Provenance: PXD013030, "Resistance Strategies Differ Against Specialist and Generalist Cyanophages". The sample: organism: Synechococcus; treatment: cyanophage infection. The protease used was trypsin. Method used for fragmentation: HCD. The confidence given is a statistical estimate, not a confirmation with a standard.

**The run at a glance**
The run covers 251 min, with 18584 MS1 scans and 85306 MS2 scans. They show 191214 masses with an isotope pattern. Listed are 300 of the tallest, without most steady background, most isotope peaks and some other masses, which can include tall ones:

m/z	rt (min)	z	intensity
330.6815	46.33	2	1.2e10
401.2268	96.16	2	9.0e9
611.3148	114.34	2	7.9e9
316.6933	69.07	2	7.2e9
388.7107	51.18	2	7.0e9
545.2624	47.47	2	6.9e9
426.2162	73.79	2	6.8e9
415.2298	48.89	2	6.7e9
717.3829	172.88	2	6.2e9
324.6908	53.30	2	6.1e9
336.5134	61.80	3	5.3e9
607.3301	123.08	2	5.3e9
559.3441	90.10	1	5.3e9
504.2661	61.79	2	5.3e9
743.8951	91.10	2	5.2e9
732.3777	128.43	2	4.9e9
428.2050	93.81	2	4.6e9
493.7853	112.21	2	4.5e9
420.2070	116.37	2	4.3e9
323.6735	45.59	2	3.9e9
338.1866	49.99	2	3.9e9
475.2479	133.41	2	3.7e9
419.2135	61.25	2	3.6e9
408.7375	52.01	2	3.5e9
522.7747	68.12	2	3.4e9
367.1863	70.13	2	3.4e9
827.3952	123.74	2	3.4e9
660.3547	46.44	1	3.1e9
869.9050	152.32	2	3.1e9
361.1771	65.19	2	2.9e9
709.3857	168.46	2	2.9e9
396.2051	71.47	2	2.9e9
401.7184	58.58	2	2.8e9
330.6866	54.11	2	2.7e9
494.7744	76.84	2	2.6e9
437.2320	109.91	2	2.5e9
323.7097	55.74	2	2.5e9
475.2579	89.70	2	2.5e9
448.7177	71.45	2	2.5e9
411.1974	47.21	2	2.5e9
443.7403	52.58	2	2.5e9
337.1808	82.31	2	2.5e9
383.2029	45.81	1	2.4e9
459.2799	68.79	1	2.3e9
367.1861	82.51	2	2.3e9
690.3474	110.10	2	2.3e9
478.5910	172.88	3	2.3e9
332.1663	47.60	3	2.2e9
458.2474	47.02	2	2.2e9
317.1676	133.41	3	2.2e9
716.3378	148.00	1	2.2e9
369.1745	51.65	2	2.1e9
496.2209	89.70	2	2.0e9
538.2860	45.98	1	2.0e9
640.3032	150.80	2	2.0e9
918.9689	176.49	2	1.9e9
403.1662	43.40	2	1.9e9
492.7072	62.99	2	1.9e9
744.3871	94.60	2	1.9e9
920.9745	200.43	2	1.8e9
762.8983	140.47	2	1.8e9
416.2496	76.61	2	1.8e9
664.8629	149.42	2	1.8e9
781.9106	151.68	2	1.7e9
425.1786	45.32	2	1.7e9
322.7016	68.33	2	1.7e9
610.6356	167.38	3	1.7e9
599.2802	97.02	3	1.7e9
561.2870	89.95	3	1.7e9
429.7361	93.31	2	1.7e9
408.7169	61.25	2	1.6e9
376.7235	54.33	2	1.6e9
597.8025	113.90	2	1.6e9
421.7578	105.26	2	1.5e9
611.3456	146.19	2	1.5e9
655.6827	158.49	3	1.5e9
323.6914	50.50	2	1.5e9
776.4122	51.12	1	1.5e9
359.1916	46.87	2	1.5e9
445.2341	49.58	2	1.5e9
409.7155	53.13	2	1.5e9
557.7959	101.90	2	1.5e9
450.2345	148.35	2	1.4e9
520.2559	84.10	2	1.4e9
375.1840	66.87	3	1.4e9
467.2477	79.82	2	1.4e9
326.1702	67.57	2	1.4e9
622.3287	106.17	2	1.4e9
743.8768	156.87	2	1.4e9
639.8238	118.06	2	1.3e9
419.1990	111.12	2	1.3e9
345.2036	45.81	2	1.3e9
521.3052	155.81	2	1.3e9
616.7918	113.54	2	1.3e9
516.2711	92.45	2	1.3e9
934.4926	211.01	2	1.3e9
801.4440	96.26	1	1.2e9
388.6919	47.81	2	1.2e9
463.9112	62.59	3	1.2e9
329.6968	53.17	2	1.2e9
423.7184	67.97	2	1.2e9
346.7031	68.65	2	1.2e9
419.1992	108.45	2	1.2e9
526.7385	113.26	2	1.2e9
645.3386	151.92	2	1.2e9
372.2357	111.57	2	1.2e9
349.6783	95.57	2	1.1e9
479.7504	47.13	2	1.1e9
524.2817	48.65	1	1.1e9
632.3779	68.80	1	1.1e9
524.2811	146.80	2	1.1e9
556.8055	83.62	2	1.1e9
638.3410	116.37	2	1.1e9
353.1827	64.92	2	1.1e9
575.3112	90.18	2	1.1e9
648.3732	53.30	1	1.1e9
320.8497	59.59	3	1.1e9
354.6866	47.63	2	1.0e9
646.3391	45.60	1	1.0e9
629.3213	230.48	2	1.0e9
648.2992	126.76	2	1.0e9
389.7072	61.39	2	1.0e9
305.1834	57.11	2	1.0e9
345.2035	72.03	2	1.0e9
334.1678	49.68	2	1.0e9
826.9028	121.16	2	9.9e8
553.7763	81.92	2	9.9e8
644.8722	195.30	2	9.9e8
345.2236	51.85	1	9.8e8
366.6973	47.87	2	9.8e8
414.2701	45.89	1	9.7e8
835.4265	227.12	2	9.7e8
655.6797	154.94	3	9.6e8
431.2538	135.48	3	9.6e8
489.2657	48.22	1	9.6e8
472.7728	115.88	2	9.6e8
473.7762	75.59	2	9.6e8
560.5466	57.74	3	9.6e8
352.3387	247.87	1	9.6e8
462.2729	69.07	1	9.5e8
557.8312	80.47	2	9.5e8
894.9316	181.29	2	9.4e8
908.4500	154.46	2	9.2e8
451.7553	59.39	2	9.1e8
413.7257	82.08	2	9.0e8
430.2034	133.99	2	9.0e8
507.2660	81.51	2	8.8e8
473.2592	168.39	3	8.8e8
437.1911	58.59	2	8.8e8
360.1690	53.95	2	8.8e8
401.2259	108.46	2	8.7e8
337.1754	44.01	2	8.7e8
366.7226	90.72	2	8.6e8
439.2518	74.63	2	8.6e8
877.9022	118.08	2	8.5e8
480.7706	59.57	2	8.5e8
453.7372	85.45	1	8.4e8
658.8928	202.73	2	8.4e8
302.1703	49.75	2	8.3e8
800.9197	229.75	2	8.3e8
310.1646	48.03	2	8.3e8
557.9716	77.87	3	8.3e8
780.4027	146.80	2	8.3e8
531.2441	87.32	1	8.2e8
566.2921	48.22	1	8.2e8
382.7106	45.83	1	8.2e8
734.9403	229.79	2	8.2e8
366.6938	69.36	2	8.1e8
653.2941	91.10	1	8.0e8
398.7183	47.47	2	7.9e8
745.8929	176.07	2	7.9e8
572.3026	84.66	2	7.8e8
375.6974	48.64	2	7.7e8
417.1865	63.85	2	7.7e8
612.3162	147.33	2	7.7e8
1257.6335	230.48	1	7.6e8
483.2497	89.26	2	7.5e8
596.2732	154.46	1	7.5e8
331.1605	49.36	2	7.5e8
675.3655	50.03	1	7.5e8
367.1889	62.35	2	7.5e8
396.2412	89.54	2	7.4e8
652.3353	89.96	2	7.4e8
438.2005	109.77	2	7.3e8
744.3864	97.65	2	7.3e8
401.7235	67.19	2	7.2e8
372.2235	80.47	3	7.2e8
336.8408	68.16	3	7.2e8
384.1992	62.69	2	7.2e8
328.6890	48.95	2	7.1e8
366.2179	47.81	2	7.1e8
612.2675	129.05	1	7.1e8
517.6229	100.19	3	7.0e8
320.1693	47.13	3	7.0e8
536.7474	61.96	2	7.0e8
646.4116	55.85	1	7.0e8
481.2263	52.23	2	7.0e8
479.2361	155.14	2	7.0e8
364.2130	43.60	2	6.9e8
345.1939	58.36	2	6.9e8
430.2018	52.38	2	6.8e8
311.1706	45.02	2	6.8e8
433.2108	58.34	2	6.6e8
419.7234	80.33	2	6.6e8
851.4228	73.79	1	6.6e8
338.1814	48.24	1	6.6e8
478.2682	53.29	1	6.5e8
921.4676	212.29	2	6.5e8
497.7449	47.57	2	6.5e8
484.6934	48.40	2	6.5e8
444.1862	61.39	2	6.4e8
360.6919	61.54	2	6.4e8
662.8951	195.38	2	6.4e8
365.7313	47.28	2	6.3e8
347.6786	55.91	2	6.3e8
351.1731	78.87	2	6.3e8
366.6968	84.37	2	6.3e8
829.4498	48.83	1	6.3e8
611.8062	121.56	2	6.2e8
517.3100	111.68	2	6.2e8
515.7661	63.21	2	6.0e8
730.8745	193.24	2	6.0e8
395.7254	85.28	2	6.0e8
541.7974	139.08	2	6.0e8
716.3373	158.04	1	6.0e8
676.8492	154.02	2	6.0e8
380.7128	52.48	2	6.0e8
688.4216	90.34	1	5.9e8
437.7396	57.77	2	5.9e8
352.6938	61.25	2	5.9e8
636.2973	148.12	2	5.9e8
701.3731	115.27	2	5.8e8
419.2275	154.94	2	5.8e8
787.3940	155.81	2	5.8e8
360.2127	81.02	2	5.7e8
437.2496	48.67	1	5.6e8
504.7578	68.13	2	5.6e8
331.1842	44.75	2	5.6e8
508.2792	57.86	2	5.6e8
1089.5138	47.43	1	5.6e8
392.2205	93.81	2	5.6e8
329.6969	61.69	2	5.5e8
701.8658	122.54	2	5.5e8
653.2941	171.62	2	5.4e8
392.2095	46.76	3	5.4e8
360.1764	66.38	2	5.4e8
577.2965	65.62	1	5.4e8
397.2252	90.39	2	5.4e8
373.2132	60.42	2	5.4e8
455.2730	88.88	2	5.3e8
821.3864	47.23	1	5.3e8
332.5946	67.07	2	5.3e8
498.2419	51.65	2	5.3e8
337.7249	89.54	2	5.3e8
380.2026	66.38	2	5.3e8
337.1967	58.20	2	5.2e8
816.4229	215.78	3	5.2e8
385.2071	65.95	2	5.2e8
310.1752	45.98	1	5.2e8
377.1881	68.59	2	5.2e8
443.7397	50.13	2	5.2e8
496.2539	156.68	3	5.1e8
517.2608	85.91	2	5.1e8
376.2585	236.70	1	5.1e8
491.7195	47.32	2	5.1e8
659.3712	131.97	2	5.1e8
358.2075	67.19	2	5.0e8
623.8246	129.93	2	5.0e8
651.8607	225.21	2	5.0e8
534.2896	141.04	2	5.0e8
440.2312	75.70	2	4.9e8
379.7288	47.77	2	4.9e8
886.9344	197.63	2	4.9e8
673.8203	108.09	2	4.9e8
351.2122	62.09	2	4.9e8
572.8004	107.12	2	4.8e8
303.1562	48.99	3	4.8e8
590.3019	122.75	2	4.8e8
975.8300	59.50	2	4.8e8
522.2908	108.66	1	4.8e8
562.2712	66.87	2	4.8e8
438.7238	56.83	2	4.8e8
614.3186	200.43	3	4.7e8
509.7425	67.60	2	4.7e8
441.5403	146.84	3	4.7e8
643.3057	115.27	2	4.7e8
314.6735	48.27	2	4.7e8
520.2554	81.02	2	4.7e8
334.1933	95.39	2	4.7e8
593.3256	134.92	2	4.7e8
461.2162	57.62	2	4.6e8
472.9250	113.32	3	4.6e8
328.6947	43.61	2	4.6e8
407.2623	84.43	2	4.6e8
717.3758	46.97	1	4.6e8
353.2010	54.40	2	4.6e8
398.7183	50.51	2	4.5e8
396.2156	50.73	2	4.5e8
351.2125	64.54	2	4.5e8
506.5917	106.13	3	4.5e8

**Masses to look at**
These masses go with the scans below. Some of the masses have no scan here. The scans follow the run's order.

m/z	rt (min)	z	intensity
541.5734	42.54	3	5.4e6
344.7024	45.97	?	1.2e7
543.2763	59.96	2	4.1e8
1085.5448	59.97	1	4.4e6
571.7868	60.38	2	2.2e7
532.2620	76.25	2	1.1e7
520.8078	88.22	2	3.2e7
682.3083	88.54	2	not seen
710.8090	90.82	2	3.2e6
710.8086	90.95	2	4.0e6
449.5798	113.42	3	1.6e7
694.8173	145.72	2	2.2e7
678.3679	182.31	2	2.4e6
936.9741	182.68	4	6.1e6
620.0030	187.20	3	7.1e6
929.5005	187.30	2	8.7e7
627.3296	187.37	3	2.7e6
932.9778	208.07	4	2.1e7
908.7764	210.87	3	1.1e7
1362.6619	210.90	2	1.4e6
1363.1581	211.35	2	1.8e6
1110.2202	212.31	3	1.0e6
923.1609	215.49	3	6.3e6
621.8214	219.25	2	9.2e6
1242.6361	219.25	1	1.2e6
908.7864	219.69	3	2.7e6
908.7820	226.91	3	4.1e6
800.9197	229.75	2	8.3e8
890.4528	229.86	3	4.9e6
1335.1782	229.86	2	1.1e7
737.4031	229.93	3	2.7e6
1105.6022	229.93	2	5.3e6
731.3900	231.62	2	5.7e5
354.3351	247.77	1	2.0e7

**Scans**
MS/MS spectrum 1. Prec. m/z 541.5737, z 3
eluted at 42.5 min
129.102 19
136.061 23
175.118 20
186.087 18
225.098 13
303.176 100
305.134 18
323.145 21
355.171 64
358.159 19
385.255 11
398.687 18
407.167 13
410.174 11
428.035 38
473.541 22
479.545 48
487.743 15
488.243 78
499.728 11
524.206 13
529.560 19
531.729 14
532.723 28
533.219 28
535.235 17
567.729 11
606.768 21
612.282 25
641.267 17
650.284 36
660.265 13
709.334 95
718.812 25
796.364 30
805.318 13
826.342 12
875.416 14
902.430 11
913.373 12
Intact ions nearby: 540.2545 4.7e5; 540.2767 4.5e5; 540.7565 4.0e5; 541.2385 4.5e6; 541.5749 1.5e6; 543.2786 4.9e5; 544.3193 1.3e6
Identified fragments: none made
Likeliest peptide: no confident match

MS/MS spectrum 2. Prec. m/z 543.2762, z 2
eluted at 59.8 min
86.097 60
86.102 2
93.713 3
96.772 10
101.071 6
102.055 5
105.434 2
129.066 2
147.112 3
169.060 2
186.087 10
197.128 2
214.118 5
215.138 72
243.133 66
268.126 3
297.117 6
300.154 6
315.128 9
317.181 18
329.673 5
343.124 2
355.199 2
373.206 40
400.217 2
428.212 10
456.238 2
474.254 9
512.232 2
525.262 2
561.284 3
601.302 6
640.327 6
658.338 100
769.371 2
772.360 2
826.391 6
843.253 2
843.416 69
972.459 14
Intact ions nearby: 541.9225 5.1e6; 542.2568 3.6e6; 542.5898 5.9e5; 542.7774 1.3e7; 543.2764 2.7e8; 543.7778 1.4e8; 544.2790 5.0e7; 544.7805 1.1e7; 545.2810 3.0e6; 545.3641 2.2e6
Identified fragments:
ion	m/z
L/I immonium	86.097
Q immonium	101.071
E immonium	102.055
y1	147.112
internal GQ	186.087
a2	215.138
b2	243.133
internal EGQ-H2O	297.117
b3	300.154
internal EGQ	315.128
y6²⁺	329.673
y3-H2O	355.199
y3	373.206
a4	400.217
b4	428.212
y4	474.254
internal PSTPE	512.232
b5	525.262
y5	561.284
y6-H2O	640.327
y6	658.338
y7-NH3	769.371
y8-NH3	826.391
y8	843.416
y9	972.459
Likeliest peptide: LEGQPSTPEK
Reliability: confident, 99%

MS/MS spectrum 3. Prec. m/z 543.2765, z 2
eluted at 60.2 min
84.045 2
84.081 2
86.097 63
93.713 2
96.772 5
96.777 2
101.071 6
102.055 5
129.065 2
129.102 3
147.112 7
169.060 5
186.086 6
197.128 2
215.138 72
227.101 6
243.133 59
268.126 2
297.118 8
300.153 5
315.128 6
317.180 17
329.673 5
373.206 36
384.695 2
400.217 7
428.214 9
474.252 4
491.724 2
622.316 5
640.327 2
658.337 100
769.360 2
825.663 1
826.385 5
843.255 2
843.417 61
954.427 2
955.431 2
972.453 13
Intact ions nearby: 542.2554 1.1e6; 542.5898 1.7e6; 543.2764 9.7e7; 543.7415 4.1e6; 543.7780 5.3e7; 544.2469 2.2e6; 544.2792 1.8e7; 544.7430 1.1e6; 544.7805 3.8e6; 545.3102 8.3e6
The same precursor as scan 2 and at about the same time. Shared peaks include that scan's b4, y1, y3, y4, y6, y6²⁺, y8 and y9.
Identified fragments:
ion	m/z
E-H2O immonium	84.045
K-NH3 immonium	84.081
L/I immonium	86.097
Q immonium	101.071
E immonium	102.055
y1-H2O	129.102
y1	147.112
internal GQ	186.086
a2	215.138
internal PE	227.101
b2	243.133
internal EGQ-H2O	297.118
b3	300.153
internal EGQ	315.128
y6²⁺	329.673
y3	373.206
y7-H2O²⁺	384.695
a4	400.217
b4	428.214
y4	474.252
y6-H2O	640.327
y6	658.337
y8-NH3	826.385
y8	843.417
y9-NH3	955.431
y9	972.453
Likeliest peptide: LEGQPSTPEK
Reliability: confident, 99%

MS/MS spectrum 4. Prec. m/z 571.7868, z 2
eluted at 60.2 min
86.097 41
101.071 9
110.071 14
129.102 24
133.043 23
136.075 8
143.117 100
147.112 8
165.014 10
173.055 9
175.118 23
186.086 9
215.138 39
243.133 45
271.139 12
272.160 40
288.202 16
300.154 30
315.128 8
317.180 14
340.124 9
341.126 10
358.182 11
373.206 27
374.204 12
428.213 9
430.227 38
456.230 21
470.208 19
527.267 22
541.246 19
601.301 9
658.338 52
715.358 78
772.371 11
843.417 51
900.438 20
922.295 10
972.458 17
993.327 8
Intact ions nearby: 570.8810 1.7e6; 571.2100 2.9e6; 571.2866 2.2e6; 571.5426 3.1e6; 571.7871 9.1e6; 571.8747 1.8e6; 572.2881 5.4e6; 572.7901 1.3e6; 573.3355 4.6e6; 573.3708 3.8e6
Against scan 3, the neutral mass is about 57.02 Da heavier. Shared peaks include that scan's b2, b3, b4 and y1. Shifted by that mass, divided by the ion's charge: that scan's y3 to 430.227, y6 to 715.358, y6²⁺ to 358.182, y8 to 900.438.
Identified fragments:
ion	m/z
L/I immonium	86.097
Q immonium	101.071
y1-H2O	129.102
y1	147.112
internal GQ	186.086
a2	215.138
b2	243.133
a3	272.160
b3	300.154
internal EGQ	315.128
y6²⁺	358.182
b4	428.213
y3	430.227
y6	715.358
y7	843.417
y8	900.438
Likeliest peptide: LEGQPSTPE[Carbamidomethyl]K
Reliability: leaning, 70%
Next best: another sequence or form [doubtful, 30%]

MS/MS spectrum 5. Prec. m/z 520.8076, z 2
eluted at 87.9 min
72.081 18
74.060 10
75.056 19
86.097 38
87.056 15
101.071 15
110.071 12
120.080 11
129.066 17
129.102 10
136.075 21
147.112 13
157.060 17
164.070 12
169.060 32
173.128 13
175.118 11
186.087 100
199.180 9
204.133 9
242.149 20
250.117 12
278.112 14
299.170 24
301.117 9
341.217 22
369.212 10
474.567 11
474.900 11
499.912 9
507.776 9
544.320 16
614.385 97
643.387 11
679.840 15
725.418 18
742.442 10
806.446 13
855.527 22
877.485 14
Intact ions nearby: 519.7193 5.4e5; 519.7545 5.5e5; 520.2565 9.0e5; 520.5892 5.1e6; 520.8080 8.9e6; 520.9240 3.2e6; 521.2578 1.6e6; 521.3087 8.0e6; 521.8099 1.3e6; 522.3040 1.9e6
Identified fragments:
ion	m/z
V immonium	72.081
T immonium	74.060
L/I immonium	86.097
Q immonium	101.071
y1-H2O	129.102
y1	147.112
b2-NH3	169.060
b2	186.087
internal QL	242.149
b3	299.170
internal PATV	369.212
y6	614.385
y7-NH3	725.418
y7	742.442
y8	855.527
Likeliest peptide: GQLQPATVVK
Reliability: fairly confident, 90%

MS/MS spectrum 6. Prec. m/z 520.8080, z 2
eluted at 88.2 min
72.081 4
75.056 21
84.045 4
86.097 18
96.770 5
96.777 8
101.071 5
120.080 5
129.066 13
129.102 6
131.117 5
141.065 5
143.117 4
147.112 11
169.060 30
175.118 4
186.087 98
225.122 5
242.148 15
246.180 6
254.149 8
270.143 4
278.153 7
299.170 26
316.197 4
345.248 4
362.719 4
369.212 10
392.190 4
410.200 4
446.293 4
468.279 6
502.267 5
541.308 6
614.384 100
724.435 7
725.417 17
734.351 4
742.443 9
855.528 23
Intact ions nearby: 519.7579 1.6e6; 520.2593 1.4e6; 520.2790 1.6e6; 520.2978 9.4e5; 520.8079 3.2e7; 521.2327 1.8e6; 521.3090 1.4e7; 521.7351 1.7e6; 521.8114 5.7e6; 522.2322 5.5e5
The same precursor as scan 5 and at about the same time. Recurring here: scan 5's b2, b3, y1, y6, y7 and y8.
Identified fragments:
ion	m/z
V immonium	72.081
Q-NH3 immonium	84.045
L/I immonium	86.097
Q immonium	101.071
y1-H2O	129.102
y1	147.112
b2-NH3	169.060
b2	186.087
internal QL	242.148
y2	246.180
internal PAT	270.143
b3	299.170
y3	345.248
y7-H2O²⁺	362.719
internal PATV	369.212
b4-NH3	410.200
y4	446.293
internal PATVV	468.279
y6	614.384
y7-H2O	724.435
y7-NH3	725.417
y7	742.443
y8	855.528
Likeliest peptide: GQLQPATVVK
Reliability: confident, 99%

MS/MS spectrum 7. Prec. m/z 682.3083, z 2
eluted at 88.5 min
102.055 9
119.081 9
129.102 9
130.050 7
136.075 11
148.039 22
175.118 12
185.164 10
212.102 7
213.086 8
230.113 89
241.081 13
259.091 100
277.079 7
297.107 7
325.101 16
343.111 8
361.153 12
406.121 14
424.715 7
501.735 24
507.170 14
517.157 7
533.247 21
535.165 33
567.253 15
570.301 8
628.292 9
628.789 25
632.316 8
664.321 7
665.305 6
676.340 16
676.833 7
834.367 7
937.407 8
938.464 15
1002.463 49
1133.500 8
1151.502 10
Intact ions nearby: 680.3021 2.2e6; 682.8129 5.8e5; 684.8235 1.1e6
Identified fragments:
ion	m/z
y1	175.118
b2-H2O	212.102
b2-NH3	213.086
b2	230.113
b3	361.153
y10²⁺	501.735
y5	533.247
y11²⁺	567.253
y6	632.316
y8	834.367
y10	1002.463
y11	1133.500
Likeliest peptide: TQMPASDVP[Oxidation]GMGR with an M+1 precursor
Reliability: tentative, 50%
Next best: TQMPASDVPGM[Oxidation]GR with an M+1 precursor [tentative, 50%]

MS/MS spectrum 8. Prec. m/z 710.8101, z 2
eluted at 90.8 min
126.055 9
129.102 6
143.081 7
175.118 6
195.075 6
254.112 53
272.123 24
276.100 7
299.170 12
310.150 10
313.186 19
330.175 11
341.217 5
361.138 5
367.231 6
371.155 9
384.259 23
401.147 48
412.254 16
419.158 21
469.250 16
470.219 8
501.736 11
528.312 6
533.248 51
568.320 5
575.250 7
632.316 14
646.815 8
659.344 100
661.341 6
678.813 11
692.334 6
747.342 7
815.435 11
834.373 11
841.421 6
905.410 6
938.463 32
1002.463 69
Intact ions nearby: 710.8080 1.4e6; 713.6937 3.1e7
Identified fragments:
ion	m/z
y1	175.118
b2-H2O	254.112
b2	272.123
internal QM[Oxidation]	276.100
internal PASD	371.155
b3-H2O	401.147
b3	419.158
y5-CH4SO	469.250
internal PASDV	470.219
y10²⁺	501.736
y5	533.248
y6-CH4SO	568.320
y11²⁺	575.250
y6	632.316
precursor-CH4SO²⁺	678.813
y7	747.342
y8	834.373
y9	905.410
y10-CH4SO	938.463
y10	1002.463
Likeliest peptide: [Acetyl]-TQM[Oxidation]PASDVPGM[Oxidation]GR
Reliability: confident, 98%

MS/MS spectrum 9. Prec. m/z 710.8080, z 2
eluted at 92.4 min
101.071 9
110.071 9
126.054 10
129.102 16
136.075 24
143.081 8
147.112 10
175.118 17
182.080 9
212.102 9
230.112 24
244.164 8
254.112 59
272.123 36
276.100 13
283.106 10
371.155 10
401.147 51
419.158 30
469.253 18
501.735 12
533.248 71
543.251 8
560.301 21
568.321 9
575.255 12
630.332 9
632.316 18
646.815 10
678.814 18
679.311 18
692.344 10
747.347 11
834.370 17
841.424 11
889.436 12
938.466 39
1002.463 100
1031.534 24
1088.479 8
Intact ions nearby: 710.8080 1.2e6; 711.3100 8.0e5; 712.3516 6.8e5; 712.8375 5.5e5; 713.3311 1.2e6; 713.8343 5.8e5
Same precursor as scan 8, but 2 min later. The peaks in common include that scan's y1, y5, y6, y7, y8, y10, y10²⁺ and y11²⁺.
Identified fragments:
ion	m/z
Q immonium	101.071
y1	175.118
b2-H2O	254.112
b2	272.123
internal QM[Oxidation]	276.100
internal PASD	371.155
b3-H2O	401.147
b3	419.158
y5-CH4SO	469.253
y10²⁺	501.735
y5	533.248
y11-CH4SO²⁺	543.251
y6-CH4SO	568.321
y11²⁺	575.255
y6	632.316
precursor-CH4SO²⁺	678.814
precursor-CH4SO²⁺ iso1	679.311
y7	747.347
y8	834.370
y10-CH4SO	938.466
y10	1002.463
Likeliest peptide: [Acetyl]-TQM[Oxidation]PASDVPGM[Oxidation]GR
Reliability: fairly confident, 90%

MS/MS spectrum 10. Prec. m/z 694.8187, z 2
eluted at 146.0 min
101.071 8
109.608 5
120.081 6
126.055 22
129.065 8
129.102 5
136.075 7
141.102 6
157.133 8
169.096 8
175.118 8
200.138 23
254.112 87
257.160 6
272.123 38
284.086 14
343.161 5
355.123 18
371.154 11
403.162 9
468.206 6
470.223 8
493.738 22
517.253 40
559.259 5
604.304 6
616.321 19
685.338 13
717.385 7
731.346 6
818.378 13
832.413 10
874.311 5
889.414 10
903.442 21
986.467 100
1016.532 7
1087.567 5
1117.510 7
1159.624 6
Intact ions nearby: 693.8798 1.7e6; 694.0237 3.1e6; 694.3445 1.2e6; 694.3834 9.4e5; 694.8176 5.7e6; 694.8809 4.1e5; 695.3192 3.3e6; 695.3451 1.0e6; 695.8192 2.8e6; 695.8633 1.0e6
Compared with scan 9, the neutral mass is about 31.98 Da lighter. The peaks in common include that scan's b2 and y1. Moved by the same mass, divided by the ion's charge: that scan's y11²⁺ to 559.259.
Identified fragments:
ion	m/z
Q immonium	101.071
internal PA-CO	141.102
internal PA	169.096
y1	175.118
b2-H2O	254.112
b2	272.123
internal PASD	371.154
b3	403.162
internal PASDV	470.223
y10²⁺	493.738
y5	517.253
y11²⁺	559.259
y6	616.321
y7	731.346
y8	818.378
y9	889.414
y10	986.467
y11	1117.510
Likeliest peptide: [Acetyl]-TQMPASDVPGMGR
Reliability: confident, 99%

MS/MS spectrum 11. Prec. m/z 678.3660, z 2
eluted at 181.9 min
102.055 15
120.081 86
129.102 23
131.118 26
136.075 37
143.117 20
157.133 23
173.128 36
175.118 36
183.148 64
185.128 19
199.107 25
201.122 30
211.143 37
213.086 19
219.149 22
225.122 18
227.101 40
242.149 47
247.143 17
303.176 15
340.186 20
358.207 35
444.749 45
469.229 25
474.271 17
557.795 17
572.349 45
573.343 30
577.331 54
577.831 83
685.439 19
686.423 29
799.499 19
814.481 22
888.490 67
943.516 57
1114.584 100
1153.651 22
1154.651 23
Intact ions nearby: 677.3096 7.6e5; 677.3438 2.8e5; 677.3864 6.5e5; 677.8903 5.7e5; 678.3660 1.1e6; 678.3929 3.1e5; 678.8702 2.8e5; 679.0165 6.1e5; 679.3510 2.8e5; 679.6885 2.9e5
Identified fragments:
ion	m/z
a1	102.055
y1	175.118
y4	474.271
y5	573.343
y6	686.423
y7	799.499
Likeliest peptide: EDPDVILVGEIR with an M+1 precursor
Reliability: fairly confident, 85%
Next best: another sequence or form [doubtful, 15%]

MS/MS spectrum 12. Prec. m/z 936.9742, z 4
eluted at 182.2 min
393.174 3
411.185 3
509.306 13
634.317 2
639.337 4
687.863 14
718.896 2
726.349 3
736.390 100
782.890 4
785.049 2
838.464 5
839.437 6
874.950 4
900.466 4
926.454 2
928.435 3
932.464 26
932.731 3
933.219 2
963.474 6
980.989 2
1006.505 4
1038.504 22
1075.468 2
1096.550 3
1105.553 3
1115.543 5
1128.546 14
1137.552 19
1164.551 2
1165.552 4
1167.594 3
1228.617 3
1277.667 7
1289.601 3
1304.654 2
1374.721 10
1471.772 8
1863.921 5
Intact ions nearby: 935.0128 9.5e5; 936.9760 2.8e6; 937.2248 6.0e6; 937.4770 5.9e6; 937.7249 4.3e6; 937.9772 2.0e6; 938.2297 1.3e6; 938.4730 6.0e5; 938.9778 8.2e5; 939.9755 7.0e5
Identified fragments:
ion	m/z
internal PDPT	411.185
y5	509.306
internal PPPE[Carbamidomethyl]GV	634.317
y12²⁺	639.337
y13²⁺	687.863
b12²⁺	726.349
y14²⁺	736.390
b13²⁺	782.890
y8	838.464
b14²⁺	839.437
b15²⁺	874.950
b8	926.454
b16²⁺	932.464
b17²⁺	980.989
b18²⁺	1038.504
b20-H2O²⁺	1128.546
b20²⁺	1137.552
b10	1167.594
y12	1277.667
b11	1304.654
y13	1374.721
y14	1471.772
b16	1863.921
Likeliest peptide: DSERPEIVLQHM[Oxidation]LIADPDPTPPPE[Carbamidomethyl]GVSLEPPAPK
Reliability: doubtful, 35%
Next best: another sequence or form [leaning, 65%]

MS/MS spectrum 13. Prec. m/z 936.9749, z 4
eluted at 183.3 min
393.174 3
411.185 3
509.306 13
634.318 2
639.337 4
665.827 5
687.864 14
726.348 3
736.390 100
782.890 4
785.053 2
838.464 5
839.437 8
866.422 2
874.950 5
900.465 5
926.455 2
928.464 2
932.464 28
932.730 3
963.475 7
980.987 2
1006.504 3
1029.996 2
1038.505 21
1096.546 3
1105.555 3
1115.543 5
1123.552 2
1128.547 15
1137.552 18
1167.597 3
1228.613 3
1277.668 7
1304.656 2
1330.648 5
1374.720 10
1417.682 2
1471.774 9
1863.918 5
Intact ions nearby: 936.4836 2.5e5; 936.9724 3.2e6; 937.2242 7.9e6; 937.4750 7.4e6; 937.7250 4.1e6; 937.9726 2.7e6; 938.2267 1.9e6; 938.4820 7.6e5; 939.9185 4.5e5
Identified fragments:
ion	m/z
internal PDPT	411.185
y5	509.306
internal PPPE[Carbamidomethyl]GV	634.318
y12²⁺	639.337
y13²⁺	687.864
b12²⁺	726.348
y14²⁺	736.390
b13²⁺	782.890
y8	838.464
b14²⁺	839.437
b15²⁺	874.950
b8	926.455
b16²⁺	932.464
b17²⁺	980.987
b18-NH3²⁺	1029.996
b18²⁺	1038.505
b20-H2O²⁺	1128.547
b20²⁺	1137.552
b10	1167.597
y12	1277.668
b11	1304.656
y13	1374.720
y14	1471.774
b16	1863.918
Likeliest peptide: DSERPEIVLQHM[Oxidation]LIADPDPTPPPE[Carbamidomethyl]GVSLEPPAPK
Reliability: doubtful, 35%
Next best: another sequence or form [leaning, 65%]

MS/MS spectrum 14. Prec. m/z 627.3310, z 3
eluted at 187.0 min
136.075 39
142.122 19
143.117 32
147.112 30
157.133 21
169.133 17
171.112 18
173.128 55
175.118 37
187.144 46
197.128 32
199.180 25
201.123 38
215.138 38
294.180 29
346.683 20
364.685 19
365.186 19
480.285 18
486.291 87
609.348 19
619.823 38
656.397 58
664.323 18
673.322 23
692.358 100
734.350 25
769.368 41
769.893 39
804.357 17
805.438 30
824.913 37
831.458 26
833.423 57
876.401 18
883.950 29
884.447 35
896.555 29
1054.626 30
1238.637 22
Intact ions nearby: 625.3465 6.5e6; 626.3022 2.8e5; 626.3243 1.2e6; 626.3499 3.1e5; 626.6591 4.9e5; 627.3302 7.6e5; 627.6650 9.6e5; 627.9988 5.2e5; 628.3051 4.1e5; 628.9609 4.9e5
Identified fragments:
ion	m/z
y1	147.112
a2	187.144
y3²⁺	197.128
b2	215.138
y2	294.180
y6²⁺	346.683
b6	664.323
y6	692.358
y7	805.438
y15-NH3²⁺	824.913
y15²⁺	833.423
y16²⁺	883.950
y16²⁺ iso1	884.447
Likeliest peptide: LTQAEVPQSVLPDSVFK plus a sodium ion in place of a proton (+21.982 Da), site not determined
Reliability: fairly confident, 90%

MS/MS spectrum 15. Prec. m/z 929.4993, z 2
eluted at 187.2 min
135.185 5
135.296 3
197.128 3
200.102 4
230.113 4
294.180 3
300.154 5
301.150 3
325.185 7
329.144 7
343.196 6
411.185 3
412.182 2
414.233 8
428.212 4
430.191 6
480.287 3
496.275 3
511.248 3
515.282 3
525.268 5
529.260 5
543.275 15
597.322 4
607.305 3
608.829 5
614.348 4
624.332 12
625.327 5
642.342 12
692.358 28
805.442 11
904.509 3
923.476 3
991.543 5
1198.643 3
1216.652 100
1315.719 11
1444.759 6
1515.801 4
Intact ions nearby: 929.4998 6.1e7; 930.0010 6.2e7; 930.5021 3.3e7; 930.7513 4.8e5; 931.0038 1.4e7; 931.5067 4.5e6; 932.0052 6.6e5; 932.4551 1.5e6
Against scan 14, this peptide measures about 21.99 Da lighter. The peaks in common include that scan's y2, y6 and y7. Shifted by that mass: scan 14's b6 to 642.342.
Identified fragments:
ion	m/z
b2-H2O	197.128
internal QA	200.102
internal TQ	230.113
y2	294.180
internal AEV	300.154
internal TQA	301.150
b3-H2O	325.185
internal QAE	329.144
b3	343.196
b4	414.233
internal QAEV	428.212
internal TQAE	430.191
y9²⁺	496.275
a5	515.282
b5-H2O	525.268
b5	543.275
y11²⁺	608.829
a6	614.348
b6-H2O	624.332
b6	642.342
y6	692.358
y7	805.442
y8	904.509
y9	991.543
y11-H2O	1198.643
y11	1216.652
y12	1315.719
y13	1444.759
y14	1515.801
Likeliest peptide: LTQAEVPQSVLPDSVFK
Reliability: confident, 99%

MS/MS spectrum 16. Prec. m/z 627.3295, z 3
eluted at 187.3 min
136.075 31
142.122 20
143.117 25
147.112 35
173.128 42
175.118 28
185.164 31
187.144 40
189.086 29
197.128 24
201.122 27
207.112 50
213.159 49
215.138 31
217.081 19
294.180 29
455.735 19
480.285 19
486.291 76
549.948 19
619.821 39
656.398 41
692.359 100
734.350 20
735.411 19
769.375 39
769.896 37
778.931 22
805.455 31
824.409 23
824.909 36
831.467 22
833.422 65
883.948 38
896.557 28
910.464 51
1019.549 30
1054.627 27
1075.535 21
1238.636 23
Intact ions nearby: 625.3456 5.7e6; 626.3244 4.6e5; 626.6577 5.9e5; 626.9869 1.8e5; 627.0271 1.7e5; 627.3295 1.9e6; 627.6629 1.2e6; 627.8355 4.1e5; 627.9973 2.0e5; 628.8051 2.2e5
The same neutral mass and time as scan 14, whose b2, y2, y3²⁺, y6, y7, y15²⁺ and y16²⁺ recur. So this is probably the same peptide, although on its own this scan gives no match.
Identified fragments: none made
Likeliest peptide: no peptide assigned

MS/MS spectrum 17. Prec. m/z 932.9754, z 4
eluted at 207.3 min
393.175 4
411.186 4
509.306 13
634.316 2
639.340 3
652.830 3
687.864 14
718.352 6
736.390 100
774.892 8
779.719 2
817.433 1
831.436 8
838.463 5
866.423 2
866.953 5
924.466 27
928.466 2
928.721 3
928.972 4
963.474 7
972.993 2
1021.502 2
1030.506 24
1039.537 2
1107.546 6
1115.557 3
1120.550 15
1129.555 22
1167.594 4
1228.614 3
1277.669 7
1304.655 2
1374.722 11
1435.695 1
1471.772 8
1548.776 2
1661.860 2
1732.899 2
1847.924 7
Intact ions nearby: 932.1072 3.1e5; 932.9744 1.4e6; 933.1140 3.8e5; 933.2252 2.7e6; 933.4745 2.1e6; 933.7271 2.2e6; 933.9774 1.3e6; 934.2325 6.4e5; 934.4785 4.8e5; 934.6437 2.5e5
Identified fragments:
ion	m/z
internal PDPT	411.186
y5	509.306
internal PPPE[Carbamidomethyl]GV	634.316
y12²⁺	639.340
b11²⁺	652.830
y13²⁺	687.864
b12²⁺	718.352
y14²⁺	736.390
b13²⁺	774.892
b14²⁺	831.436
y8	838.463
b15²⁺	866.953
b16²⁺	924.466
precursor-H2O⁴⁺	928.466
precursor-NH3⁴⁺	928.721
precursor-NH3⁴⁺ iso1	928.972
b17²⁺	972.993
b18-H2O²⁺	1021.502
b18²⁺	1030.506
b9	1039.537
b20-H2O²⁺	1120.550
b20²⁺	1129.555
b10	1167.594
y12	1277.669
b11	1304.655
y13	1374.722
b12	1435.695
y14	1471.772
b13	1548.776
b14	1661.860
b15	1732.899
b16	1847.924
Likeliest peptide: DSERPEIVLQHMLIADPDPTPPPE[Carbamidomethyl]GVSLEPPAPK
Reliability: doubtful, 35%
Next best: another sequence or form [leaning, 65%]

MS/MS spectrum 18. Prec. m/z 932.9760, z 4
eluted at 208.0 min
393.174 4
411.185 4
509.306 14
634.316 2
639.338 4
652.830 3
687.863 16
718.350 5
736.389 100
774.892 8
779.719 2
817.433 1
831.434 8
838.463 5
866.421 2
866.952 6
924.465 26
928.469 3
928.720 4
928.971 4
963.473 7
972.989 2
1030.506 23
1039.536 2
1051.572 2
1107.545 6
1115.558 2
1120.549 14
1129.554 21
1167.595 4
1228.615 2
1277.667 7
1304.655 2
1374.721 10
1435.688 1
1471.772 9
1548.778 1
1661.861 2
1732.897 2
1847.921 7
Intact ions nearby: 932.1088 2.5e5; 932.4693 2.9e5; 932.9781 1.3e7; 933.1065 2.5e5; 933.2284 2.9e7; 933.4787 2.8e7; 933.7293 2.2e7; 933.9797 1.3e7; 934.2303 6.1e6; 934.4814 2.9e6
Identified fragments:
ion	m/z
internal PDPT	411.185
y5	509.306
internal PPPE[Carbamidomethyl]GV	634.316
y12²⁺	639.338
b11²⁺	652.830
y13²⁺	687.863
b12²⁺	718.350
y14²⁺	736.389
b13²⁺	774.892
b14²⁺	831.434
y8	838.463
b15²⁺	866.952
b16²⁺	924.465
precursor-H2O⁴⁺	928.469
precursor-NH3⁴⁺	928.720
precursor-NH3⁴⁺ iso1	928.971
b17²⁺	972.989
b18²⁺	1030.506
b9	1039.536
b20-H2O²⁺	1120.549
b20²⁺	1129.554
b10	1167.595
y12	1277.667
b11	1304.655
y13	1374.721
b12	1435.688
y14	1471.772
b13	1548.778
b14	1661.861
b15	1732.897
b16	1847.921
Likeliest peptide: DSERPEIVLQHMLIADPDPTPPPE[Carbamidomethyl]GVSLEPPAPK
Reliability: doubtful, 20%
Next best: DSERPEIVLQHMLIADPDPTPPPEGVSLE[Carbamidomethyl]PPAPK [doubtful, 5%]; another sequence or form [leaning, 75%]

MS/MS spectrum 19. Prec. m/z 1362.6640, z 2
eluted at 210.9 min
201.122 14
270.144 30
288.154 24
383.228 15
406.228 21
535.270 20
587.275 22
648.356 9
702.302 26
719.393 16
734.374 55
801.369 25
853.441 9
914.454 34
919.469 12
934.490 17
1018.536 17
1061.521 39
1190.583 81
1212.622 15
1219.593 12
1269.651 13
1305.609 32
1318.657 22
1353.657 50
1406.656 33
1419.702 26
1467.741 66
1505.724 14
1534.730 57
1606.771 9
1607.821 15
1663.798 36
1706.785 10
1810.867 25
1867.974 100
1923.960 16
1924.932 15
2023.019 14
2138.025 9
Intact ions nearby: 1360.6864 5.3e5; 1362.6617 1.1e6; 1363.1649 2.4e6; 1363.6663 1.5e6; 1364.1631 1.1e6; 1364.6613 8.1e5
Identified fragments:
ion	m/z
internal TV	201.122
y4	406.228
y5	535.270
b6	587.275
y6	648.356
b7	702.302
y7	719.393
b8	801.369
b9	914.454
y9	919.469
y10	1018.536
b10	1061.521
y12	1190.583
b12	1219.593
y13	1305.609
b13	1318.657
precursor-H2O²⁺	1353.657
y14	1406.656
b14	1419.702
y15	1505.724
b15	1534.730
y16	1606.771
y17	1663.798
b17	1706.785
y18	1810.867
y19	1923.960
y20	2023.019
y21	2138.025
Likeliest peptide: KQTGGDDVLFGTVTN[Deamidated]GDVAEAIESATK
Reliability: confident, 99%

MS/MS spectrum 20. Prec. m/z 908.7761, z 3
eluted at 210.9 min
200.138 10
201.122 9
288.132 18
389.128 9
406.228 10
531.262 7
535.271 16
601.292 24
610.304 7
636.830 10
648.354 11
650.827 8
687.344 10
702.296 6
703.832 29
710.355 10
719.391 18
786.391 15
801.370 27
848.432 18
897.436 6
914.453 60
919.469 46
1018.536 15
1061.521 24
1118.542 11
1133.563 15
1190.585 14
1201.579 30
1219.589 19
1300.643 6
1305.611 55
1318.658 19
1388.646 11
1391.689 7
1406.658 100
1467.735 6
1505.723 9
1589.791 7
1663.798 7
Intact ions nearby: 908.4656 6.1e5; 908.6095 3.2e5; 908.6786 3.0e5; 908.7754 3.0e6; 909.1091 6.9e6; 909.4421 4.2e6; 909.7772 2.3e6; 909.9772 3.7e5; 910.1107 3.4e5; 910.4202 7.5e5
The same neutral mass as scan 19, in a different charge state and at about the same time. Shared peaks include that scan's y7, y9, y10, y12, y13, y14, y15 and y17.
Identified fragments:
ion	m/z
internal TV	201.122
internal TN[Deamidated]GD	389.128
y4	406.228
b10²⁺	531.262
y5	535.271
b12-H2O²⁺	601.292
b12²⁺	610.304
y6	648.354
b13-H2O²⁺	650.827
b7	702.296
y14²⁺	703.832
b14²⁺	710.355
y7	719.391
b8	801.370
y8	848.432
b9	914.453
y9	919.469
y10	1018.536
b10	1061.521
b11	1118.542
y11	1133.563
y12	1190.585
b12-H2O	1201.579
b12	1219.589
b13-H2O	1300.643
y13	1305.611
b13	1318.658
y14-H2O	1388.646
y14	1406.658
y15	1505.723
y17	1663.798
Likeliest peptide: KQTGGDDVLFGTVTN[Deamidated]GDVAEAIESATK
Reliability: confident, 99%

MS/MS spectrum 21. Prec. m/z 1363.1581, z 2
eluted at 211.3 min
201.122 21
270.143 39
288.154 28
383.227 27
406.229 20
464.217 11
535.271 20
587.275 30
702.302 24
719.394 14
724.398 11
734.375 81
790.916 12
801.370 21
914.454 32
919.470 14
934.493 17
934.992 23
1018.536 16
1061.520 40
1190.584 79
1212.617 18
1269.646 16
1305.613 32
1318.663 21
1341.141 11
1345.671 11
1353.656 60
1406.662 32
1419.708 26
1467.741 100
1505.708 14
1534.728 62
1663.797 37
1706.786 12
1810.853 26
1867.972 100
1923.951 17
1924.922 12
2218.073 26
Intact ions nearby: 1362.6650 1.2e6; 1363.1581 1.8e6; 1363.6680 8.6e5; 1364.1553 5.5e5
Identified fragments:
ion	m/z
internal TV	201.122
y4	406.229
y5	535.271
b6	587.275
b7	702.302
y7	719.394
b8	801.370
b9	914.454
y9	919.470
y10	1018.536
b10	1061.520
y12	1190.584
y13	1305.613
b13	1318.663
precursor-H2O²⁺	1353.656
y14	1406.662
b14	1419.708
b15	1534.728
y17	1663.797
b17	1706.786
y18	1810.853
y19	1923.951
Likeliest peptide: KQTGGDDVLFGTVTN[Deamidated]GDVAEAIESATK with an M+1 precursor
Reliability: fairly confident, 90%

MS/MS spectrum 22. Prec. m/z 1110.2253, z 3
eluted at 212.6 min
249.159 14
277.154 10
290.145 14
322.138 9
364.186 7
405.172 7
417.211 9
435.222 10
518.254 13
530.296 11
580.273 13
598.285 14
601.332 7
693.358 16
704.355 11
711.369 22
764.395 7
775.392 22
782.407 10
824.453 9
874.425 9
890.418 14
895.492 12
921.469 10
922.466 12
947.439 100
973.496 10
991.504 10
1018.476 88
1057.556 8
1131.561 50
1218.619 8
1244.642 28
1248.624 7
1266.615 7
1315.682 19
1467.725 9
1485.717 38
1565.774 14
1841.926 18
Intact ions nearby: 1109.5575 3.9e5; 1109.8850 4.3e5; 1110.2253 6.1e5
Identified fragments:
ion	m/z
internal YI-CO	249.159
internal YI	277.154
y2	290.145
internal SYA	322.138
internal YIS	364.186
y3	405.172
internal ISYA	435.222
y4	518.254
y6	704.355
y7	775.392
y8	890.418
y17²⁺	921.469
y9	947.439
y10	1018.476
y11	1131.561
y12	1244.642
y13	1315.682
y15	1565.774
y17	1841.926
Likeliest peptide: MAAC[Carbamidomethyl]LRDGEIVLRYISYALLAGDASVLDDR with an M+2 precursor
Reliability: fairly confident, 90%

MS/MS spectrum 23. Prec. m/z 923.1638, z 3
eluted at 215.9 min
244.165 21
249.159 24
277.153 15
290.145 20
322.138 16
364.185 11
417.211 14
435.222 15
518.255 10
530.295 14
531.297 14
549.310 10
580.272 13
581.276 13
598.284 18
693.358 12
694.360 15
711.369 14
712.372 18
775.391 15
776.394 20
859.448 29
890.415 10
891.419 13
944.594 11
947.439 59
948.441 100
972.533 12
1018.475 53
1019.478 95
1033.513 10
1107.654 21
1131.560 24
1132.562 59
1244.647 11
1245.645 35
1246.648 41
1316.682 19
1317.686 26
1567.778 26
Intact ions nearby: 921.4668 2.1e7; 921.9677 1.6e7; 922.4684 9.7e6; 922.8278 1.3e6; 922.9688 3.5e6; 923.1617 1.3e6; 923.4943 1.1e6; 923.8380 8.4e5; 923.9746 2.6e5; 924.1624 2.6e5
Identified fragments:
ion	m/z
y2	244.165
y9	859.448
b9	944.594
y10	972.533
b10	1107.654
y12	1245.645
y12 iso1	1246.648
Likeliest peptide: LHLIPSGILYPDTTC[Carbamidomethyl]LIGSGTVVDPK with an M+1 precursor
Reliability: tentative, 60%
Next best: another sequence or form [tentative, 40%]

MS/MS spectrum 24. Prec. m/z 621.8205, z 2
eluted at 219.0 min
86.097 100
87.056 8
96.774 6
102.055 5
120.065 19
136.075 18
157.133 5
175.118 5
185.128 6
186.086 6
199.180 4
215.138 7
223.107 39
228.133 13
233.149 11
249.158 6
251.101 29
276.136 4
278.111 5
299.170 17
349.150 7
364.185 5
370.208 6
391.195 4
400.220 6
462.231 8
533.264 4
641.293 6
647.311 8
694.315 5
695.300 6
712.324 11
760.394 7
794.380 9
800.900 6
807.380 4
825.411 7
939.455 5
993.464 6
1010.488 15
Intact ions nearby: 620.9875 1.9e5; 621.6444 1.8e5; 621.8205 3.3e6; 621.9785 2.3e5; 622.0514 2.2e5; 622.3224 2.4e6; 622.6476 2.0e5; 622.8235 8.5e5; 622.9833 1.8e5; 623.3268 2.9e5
Identified fragments:
ion	m/z
L/I immonium	86.097
N immonium	87.056
y1-H2O	102.055
y1	120.065
Y immonium	136.075
internal AI-CO	157.133
internal AI	185.128
internal NA	186.086
y2-H2O	215.138
a2	223.107
internal IN	228.133
y2	233.149
b2	251.101
internal NY	278.111
internal AIN	299.170
internal NYA	349.150
b3	364.185
internal AINA	370.208
internal YIN	391.195
y4-H2O	400.220
internal INYA	462.231
b5	641.293
b6-H2O	694.315
b6-NH3	695.300
b6	712.324
b7	825.411
b8	939.455
b9-NH3	993.464
b9	1010.488
Likeliest peptide: SYINYAINALT
Reliability: confident, 99%

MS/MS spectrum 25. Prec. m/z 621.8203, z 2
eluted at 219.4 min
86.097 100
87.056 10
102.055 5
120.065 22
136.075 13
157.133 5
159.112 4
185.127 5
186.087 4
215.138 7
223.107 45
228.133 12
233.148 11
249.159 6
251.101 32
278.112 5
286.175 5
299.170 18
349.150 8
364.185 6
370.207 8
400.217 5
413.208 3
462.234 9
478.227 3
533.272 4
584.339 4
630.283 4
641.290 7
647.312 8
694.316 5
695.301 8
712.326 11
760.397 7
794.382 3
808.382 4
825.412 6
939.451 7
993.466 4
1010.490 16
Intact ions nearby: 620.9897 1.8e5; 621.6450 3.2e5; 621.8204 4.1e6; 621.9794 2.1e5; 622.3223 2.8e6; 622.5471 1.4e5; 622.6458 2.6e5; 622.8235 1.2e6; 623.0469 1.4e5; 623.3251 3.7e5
The same precursor as scan 24 and at about the same time. Recurring here: scan 24's b3, b5, b6, b7, b8, b9, y1 and y2.
Identified fragments:
ion	m/z
L/I immonium	86.097
N immonium	87.056
y1-H2O	102.055
y1	120.065
Y immonium	136.075
internal AI-CO	157.133
internal AI	185.127
internal NA	186.087
y2-H2O	215.138
a2	223.107
internal IN	228.133
y2	233.148
b2	251.101
internal NY	278.112
y3-H2O	286.175
internal AIN	299.170
internal NYA	349.150
b3	364.185
internal AINA	370.207
y4-H2O	400.217
internal INYA	462.234
b4	478.227
y6-H2O	584.339
b5	641.290
b6-H2O	694.316
b6-NH3	695.301
b6	712.326
b7-NH3	808.382
b7	825.412
b8	939.451
b9-NH3	993.466
b9	1010.490
Likeliest peptide: SYINYAINALT
Reliability: confident, 99%

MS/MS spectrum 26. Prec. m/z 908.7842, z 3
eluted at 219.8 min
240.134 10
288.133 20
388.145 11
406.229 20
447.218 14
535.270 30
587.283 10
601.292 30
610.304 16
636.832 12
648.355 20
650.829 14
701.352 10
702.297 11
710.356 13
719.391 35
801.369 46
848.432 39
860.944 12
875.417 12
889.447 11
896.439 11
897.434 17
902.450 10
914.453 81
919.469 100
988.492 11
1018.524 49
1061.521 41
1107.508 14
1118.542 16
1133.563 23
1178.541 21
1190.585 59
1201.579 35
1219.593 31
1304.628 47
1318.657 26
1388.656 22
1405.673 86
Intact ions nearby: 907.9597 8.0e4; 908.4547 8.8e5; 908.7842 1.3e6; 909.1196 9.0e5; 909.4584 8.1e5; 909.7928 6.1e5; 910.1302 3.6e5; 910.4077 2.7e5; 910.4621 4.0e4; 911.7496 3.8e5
Identified fragments:
ion	m/z
b2-NH3	240.134
internal TNGD	388.145
y4	406.229
y5	535.270
b12-H2O²⁺	601.292
b12²⁺	610.304
y6	648.355
b13-H2O²⁺	650.829
b14-H2O²⁺	701.352
b7	702.297
b14²⁺	710.356
y7	719.391
b8	801.369
y8	848.432
b9-H2O	896.439
b9-NH3	897.434
precursor-H2O³⁺	902.450
b9	914.453
y9	919.469
b10	1061.521
b11	1118.542
y11	1133.563
y12	1190.585
b12-H2O	1201.579
b12	1219.593
y13	1304.628
b13	1318.657
y14-NH3	1388.656
y14	1405.673
Likeliest peptide: KQTGGDDVLFGTVTNGDVAEAIESATK with an M+1 precursor
Reliability: confident, 99%

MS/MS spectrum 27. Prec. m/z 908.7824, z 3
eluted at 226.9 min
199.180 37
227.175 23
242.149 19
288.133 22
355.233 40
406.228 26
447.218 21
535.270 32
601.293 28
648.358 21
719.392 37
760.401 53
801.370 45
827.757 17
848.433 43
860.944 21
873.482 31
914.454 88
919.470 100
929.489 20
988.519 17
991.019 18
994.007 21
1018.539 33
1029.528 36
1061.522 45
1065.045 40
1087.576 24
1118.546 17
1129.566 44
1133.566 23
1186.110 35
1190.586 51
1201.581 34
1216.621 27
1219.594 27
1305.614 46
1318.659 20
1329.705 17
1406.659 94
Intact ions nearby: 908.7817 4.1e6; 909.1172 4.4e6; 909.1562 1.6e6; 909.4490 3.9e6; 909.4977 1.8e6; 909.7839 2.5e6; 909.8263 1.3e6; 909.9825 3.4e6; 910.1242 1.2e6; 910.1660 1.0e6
The same neutral mass as scan 19, at another charge, but 16 min later. Recurring here: that scan's y5, y6, y7, y9, y10, y12, y13 and y14.
Identified fragments:
ion	m/z
y4	406.228
y5	535.270
b12-H2O²⁺	601.293
y6	648.358
y7	719.392
b8	801.370
y8	848.433
b9	914.454
y9	919.470
y10	1018.539
b10	1061.522
b11	1118.546
y11	1133.566
y12	1190.586
b12-H2O	1201.581
b12	1219.594
y13	1305.614
b13	1318.659
y14	1406.659
Likeliest peptide: KQTGGDDVLFGTVTN[Deamidated]GDVAEAIESATK
Reliability: fairly confident, 90%

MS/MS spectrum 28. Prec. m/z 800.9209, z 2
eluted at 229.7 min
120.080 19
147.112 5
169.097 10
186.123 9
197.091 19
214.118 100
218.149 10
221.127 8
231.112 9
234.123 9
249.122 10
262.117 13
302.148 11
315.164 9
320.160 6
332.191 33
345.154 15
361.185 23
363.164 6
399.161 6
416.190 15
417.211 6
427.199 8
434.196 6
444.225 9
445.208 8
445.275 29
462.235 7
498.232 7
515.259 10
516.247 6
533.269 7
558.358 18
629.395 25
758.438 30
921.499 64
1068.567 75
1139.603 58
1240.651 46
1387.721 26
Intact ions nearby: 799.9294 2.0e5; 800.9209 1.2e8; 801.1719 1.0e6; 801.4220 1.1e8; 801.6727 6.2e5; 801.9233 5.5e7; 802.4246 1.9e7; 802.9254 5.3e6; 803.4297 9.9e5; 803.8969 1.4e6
Identified fragments: none made
Likeliest peptide: unassigned

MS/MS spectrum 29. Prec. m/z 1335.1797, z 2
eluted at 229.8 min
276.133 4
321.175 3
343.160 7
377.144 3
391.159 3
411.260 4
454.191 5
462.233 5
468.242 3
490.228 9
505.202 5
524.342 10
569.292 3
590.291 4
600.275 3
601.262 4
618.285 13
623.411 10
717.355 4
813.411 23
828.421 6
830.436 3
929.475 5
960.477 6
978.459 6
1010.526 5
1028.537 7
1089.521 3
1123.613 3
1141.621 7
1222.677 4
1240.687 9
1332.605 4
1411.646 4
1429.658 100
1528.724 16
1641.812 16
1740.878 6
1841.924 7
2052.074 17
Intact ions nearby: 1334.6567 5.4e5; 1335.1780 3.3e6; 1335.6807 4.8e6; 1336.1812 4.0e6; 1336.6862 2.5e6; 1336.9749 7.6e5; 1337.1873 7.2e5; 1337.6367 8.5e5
Identified fragments:
ion	m/z
internal FQ	276.133
y3	321.175
b4	343.160
internal DFQ	391.159
internal PITV	411.260
a5	462.233
y4	468.242
b5	490.228
internal PITVL	524.342
y5	569.292
a6	590.291
b6-H2O	600.275
b6-NH3	601.262
b6	618.285
internal PITVLV	623.411
y7	813.411
b8	828.421
b9	929.475
y8	960.477
b10-H2O	1010.526
b10	1028.537
y9	1089.521
b11-H2O	1123.613
b11	1141.621
b12-H2O	1222.677
b12	1240.687
y12	1332.605
y13-H2O	1411.646
y13	1429.658
y14	1528.724
y15	1641.812
y16	1740.878
y17	1841.924
y19	2052.074
Likeliest peptide: GGIDFQPITVLVPGGEEFPFTFSSK
Reliability: confident, 99%

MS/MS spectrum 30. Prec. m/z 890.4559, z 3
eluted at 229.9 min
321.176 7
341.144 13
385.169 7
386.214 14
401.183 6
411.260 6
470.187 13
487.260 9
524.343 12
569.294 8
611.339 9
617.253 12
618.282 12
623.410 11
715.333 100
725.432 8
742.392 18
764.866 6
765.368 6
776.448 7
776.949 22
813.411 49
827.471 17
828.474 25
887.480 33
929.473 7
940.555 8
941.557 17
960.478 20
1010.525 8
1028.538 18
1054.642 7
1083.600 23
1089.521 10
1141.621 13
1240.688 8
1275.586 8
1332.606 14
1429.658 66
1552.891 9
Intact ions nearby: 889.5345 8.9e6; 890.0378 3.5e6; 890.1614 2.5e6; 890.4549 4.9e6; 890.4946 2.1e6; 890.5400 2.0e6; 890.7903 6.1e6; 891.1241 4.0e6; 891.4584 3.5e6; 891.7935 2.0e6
Same neutral mass as scan 29, in a different charge state and at about the same time. Recurring here: scan 29's b12, y3, y5, y7, y8, y9, y12 and y13.
Identified fragments:
ion	m/z
y3	321.176
internal PGGE	341.144
internal PITV	411.260
internal PGGEE	470.187
internal PITVL	524.343
y5	569.294
internal PGGEEF	617.253
b6	618.282
internal PITVLV	623.410
b7	715.333
y14²⁺	764.866
y14²⁺ iso1	765.368
y7	813.411
b9	929.473
y8	960.478
b10-H2O	1010.525
b10	1028.538
y9	1089.521
b11	1141.621
b12	1240.688
y11	1275.586
y12	1332.606
y13	1429.658
Likeliest peptide: GGIDFQPITVLVPGGEEFPFTFSSK
Reliability: confident, 99%

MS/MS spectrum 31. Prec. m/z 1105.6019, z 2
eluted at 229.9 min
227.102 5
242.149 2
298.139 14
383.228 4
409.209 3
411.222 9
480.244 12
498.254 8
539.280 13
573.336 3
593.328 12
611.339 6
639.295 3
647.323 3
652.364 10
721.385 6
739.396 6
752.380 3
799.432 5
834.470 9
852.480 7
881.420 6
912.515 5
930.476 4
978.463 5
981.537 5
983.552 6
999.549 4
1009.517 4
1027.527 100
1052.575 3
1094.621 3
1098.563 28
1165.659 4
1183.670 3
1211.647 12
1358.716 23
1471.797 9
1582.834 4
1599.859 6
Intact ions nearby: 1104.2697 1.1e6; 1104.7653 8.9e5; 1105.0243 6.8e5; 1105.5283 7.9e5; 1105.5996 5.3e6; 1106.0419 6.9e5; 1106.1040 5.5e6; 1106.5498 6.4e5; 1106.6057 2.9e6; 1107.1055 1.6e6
Identified fragments:
ion	m/z
internal PE	227.102
internal IQ	242.149
internal PEA	298.139
b4-H2O	409.209
internal LPEA	411.222
b5-H2O	480.244
b5	498.254
internal PEAIQ	539.280
b6-H2O	593.328
b6	611.339
internal PPSVEE	639.295
y5	647.323
internal PEAIQI	652.364
b7-H2O	721.385
b7	739.396
b8-H2O	834.470
b8	852.480
y8	930.476
b9-H2O	981.537
b9	999.549
y9-H2O	1009.517
y9	1027.527
b10-H2O	1094.621
y10	1098.563
b11-H2O	1165.659
b11	1183.670
y11	1211.647
y12	1358.716
y13	1471.797
y14-NH3	1582.834
y14	1599.859
Likeliest peptide: SLPEAIQIFLAPPSVEELEK
Reliability: fairly confident, 90%

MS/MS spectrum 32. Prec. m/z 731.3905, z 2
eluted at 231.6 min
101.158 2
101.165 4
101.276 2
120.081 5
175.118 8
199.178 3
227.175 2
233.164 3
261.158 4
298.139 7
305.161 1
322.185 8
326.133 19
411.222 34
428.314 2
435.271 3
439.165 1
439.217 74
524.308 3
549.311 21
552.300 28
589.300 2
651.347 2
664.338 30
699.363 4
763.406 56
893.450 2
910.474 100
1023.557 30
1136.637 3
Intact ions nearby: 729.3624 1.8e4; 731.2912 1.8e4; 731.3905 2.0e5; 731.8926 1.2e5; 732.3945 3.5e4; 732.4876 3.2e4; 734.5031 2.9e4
Identified fragments:
ion	m/z
F immonium	120.081
y1	175.118
internal LL-CO	199.178
internal LL	227.175
internal LF-CO	233.164
internal LF	261.158
a3	298.139
y2-NH3	305.161
y2	322.185
b3	326.133
a4	411.222
y3	435.271
b4	439.217
a5	524.308
y4	549.311
b5	552.300
y5	664.338
b6	699.363
y6	763.406
y7-NH3	893.450
y7	910.474
y8	1023.557
y9	1136.637
Likeliest peptide: [Gln->pyro-Glu]-QDVLLFVDNIFR
Reliability: confident, 99%

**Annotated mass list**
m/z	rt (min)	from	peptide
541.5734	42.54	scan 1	unlabelled
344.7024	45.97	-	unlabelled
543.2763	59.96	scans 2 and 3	LEGQPSTPEK
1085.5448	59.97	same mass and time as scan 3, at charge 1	LEGQPSTPEK
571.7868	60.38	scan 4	LEGQPSTPE[Carbamidomethyl]K (uncertain)
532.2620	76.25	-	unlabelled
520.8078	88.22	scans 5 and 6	GQLQPATVVK
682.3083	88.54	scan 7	TQMPASDVP[Oxidation]GMGR with an M+1 precursor (site uncertain)
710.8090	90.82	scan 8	[Acetyl]-TQM[Oxidation]PASDVPGM[Oxidation]GR
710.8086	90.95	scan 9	[Acetyl]-TQM[Oxidation]PASDVPGM[Oxidation]GR
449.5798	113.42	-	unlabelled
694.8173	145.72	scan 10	[Acetyl]-TQMPASDVPGMGR
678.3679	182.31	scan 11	EDPDVILVGEIR with an M+1 precursor
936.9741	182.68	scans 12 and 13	DSERPEIVLQHM[Oxidation]LIADPDPTPPPE[Carbamidomethyl]GVSLEPPAPK (only a guess)
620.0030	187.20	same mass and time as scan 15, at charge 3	LTQAEVPQSVLPDSVFK
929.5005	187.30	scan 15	LTQAEVPQSVLPDSVFK
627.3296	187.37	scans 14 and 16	LTQAEVPQSVLPDSVFK with a sodium ion in place of a proton (+21.982 Da); the site is not settled
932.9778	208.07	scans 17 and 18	DSERPEIVLQHMLIADPDPTPPPE[Carbamidomethyl]GVSLEPPAPK (only a guess)
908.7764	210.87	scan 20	KQTGGDDVLFGTVTN[Deamidated]GDVAEAIESATK
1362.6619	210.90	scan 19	KQTGGDDVLFGTVTN[Deamidated]GDVAEAIESATK
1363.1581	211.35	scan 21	KQTGGDDVLFGTVTN[Deamidated]GDVAEAIESATK with an M+1 precursor
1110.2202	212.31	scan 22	MAAC[Carbamidomethyl]LRDGEIVLRYISYALLAGDASVLDDR with an M+2 precursor
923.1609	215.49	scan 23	LHLIPSGILYPDTTC[Carbamidomethyl]LIGSGTVVDPK with an M+1 precursor (uncertain)
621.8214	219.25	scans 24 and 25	SYINYAINALT
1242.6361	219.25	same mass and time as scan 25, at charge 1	SYINYAINALT
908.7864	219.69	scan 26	KQTGGDDVLFGTVTNGDVAEAIESATK with an M+1 precursor
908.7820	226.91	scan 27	KQTGGDDVLFGTVTN[Deamidated]GDVAEAIESATK
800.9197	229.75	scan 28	unlabelled
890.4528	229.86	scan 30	GGIDFQPITVLVPGGEEFPFTFSSK
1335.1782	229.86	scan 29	GGIDFQPITVLVPGGEEFPFTFSSK
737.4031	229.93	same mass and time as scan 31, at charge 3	SLPEAIQIFLAPPSVEELEK
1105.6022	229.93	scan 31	SLPEAIQIFLAPPSVEELEK
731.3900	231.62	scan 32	[Gln->pyro-Glu]-QDVLLFVDNIFR
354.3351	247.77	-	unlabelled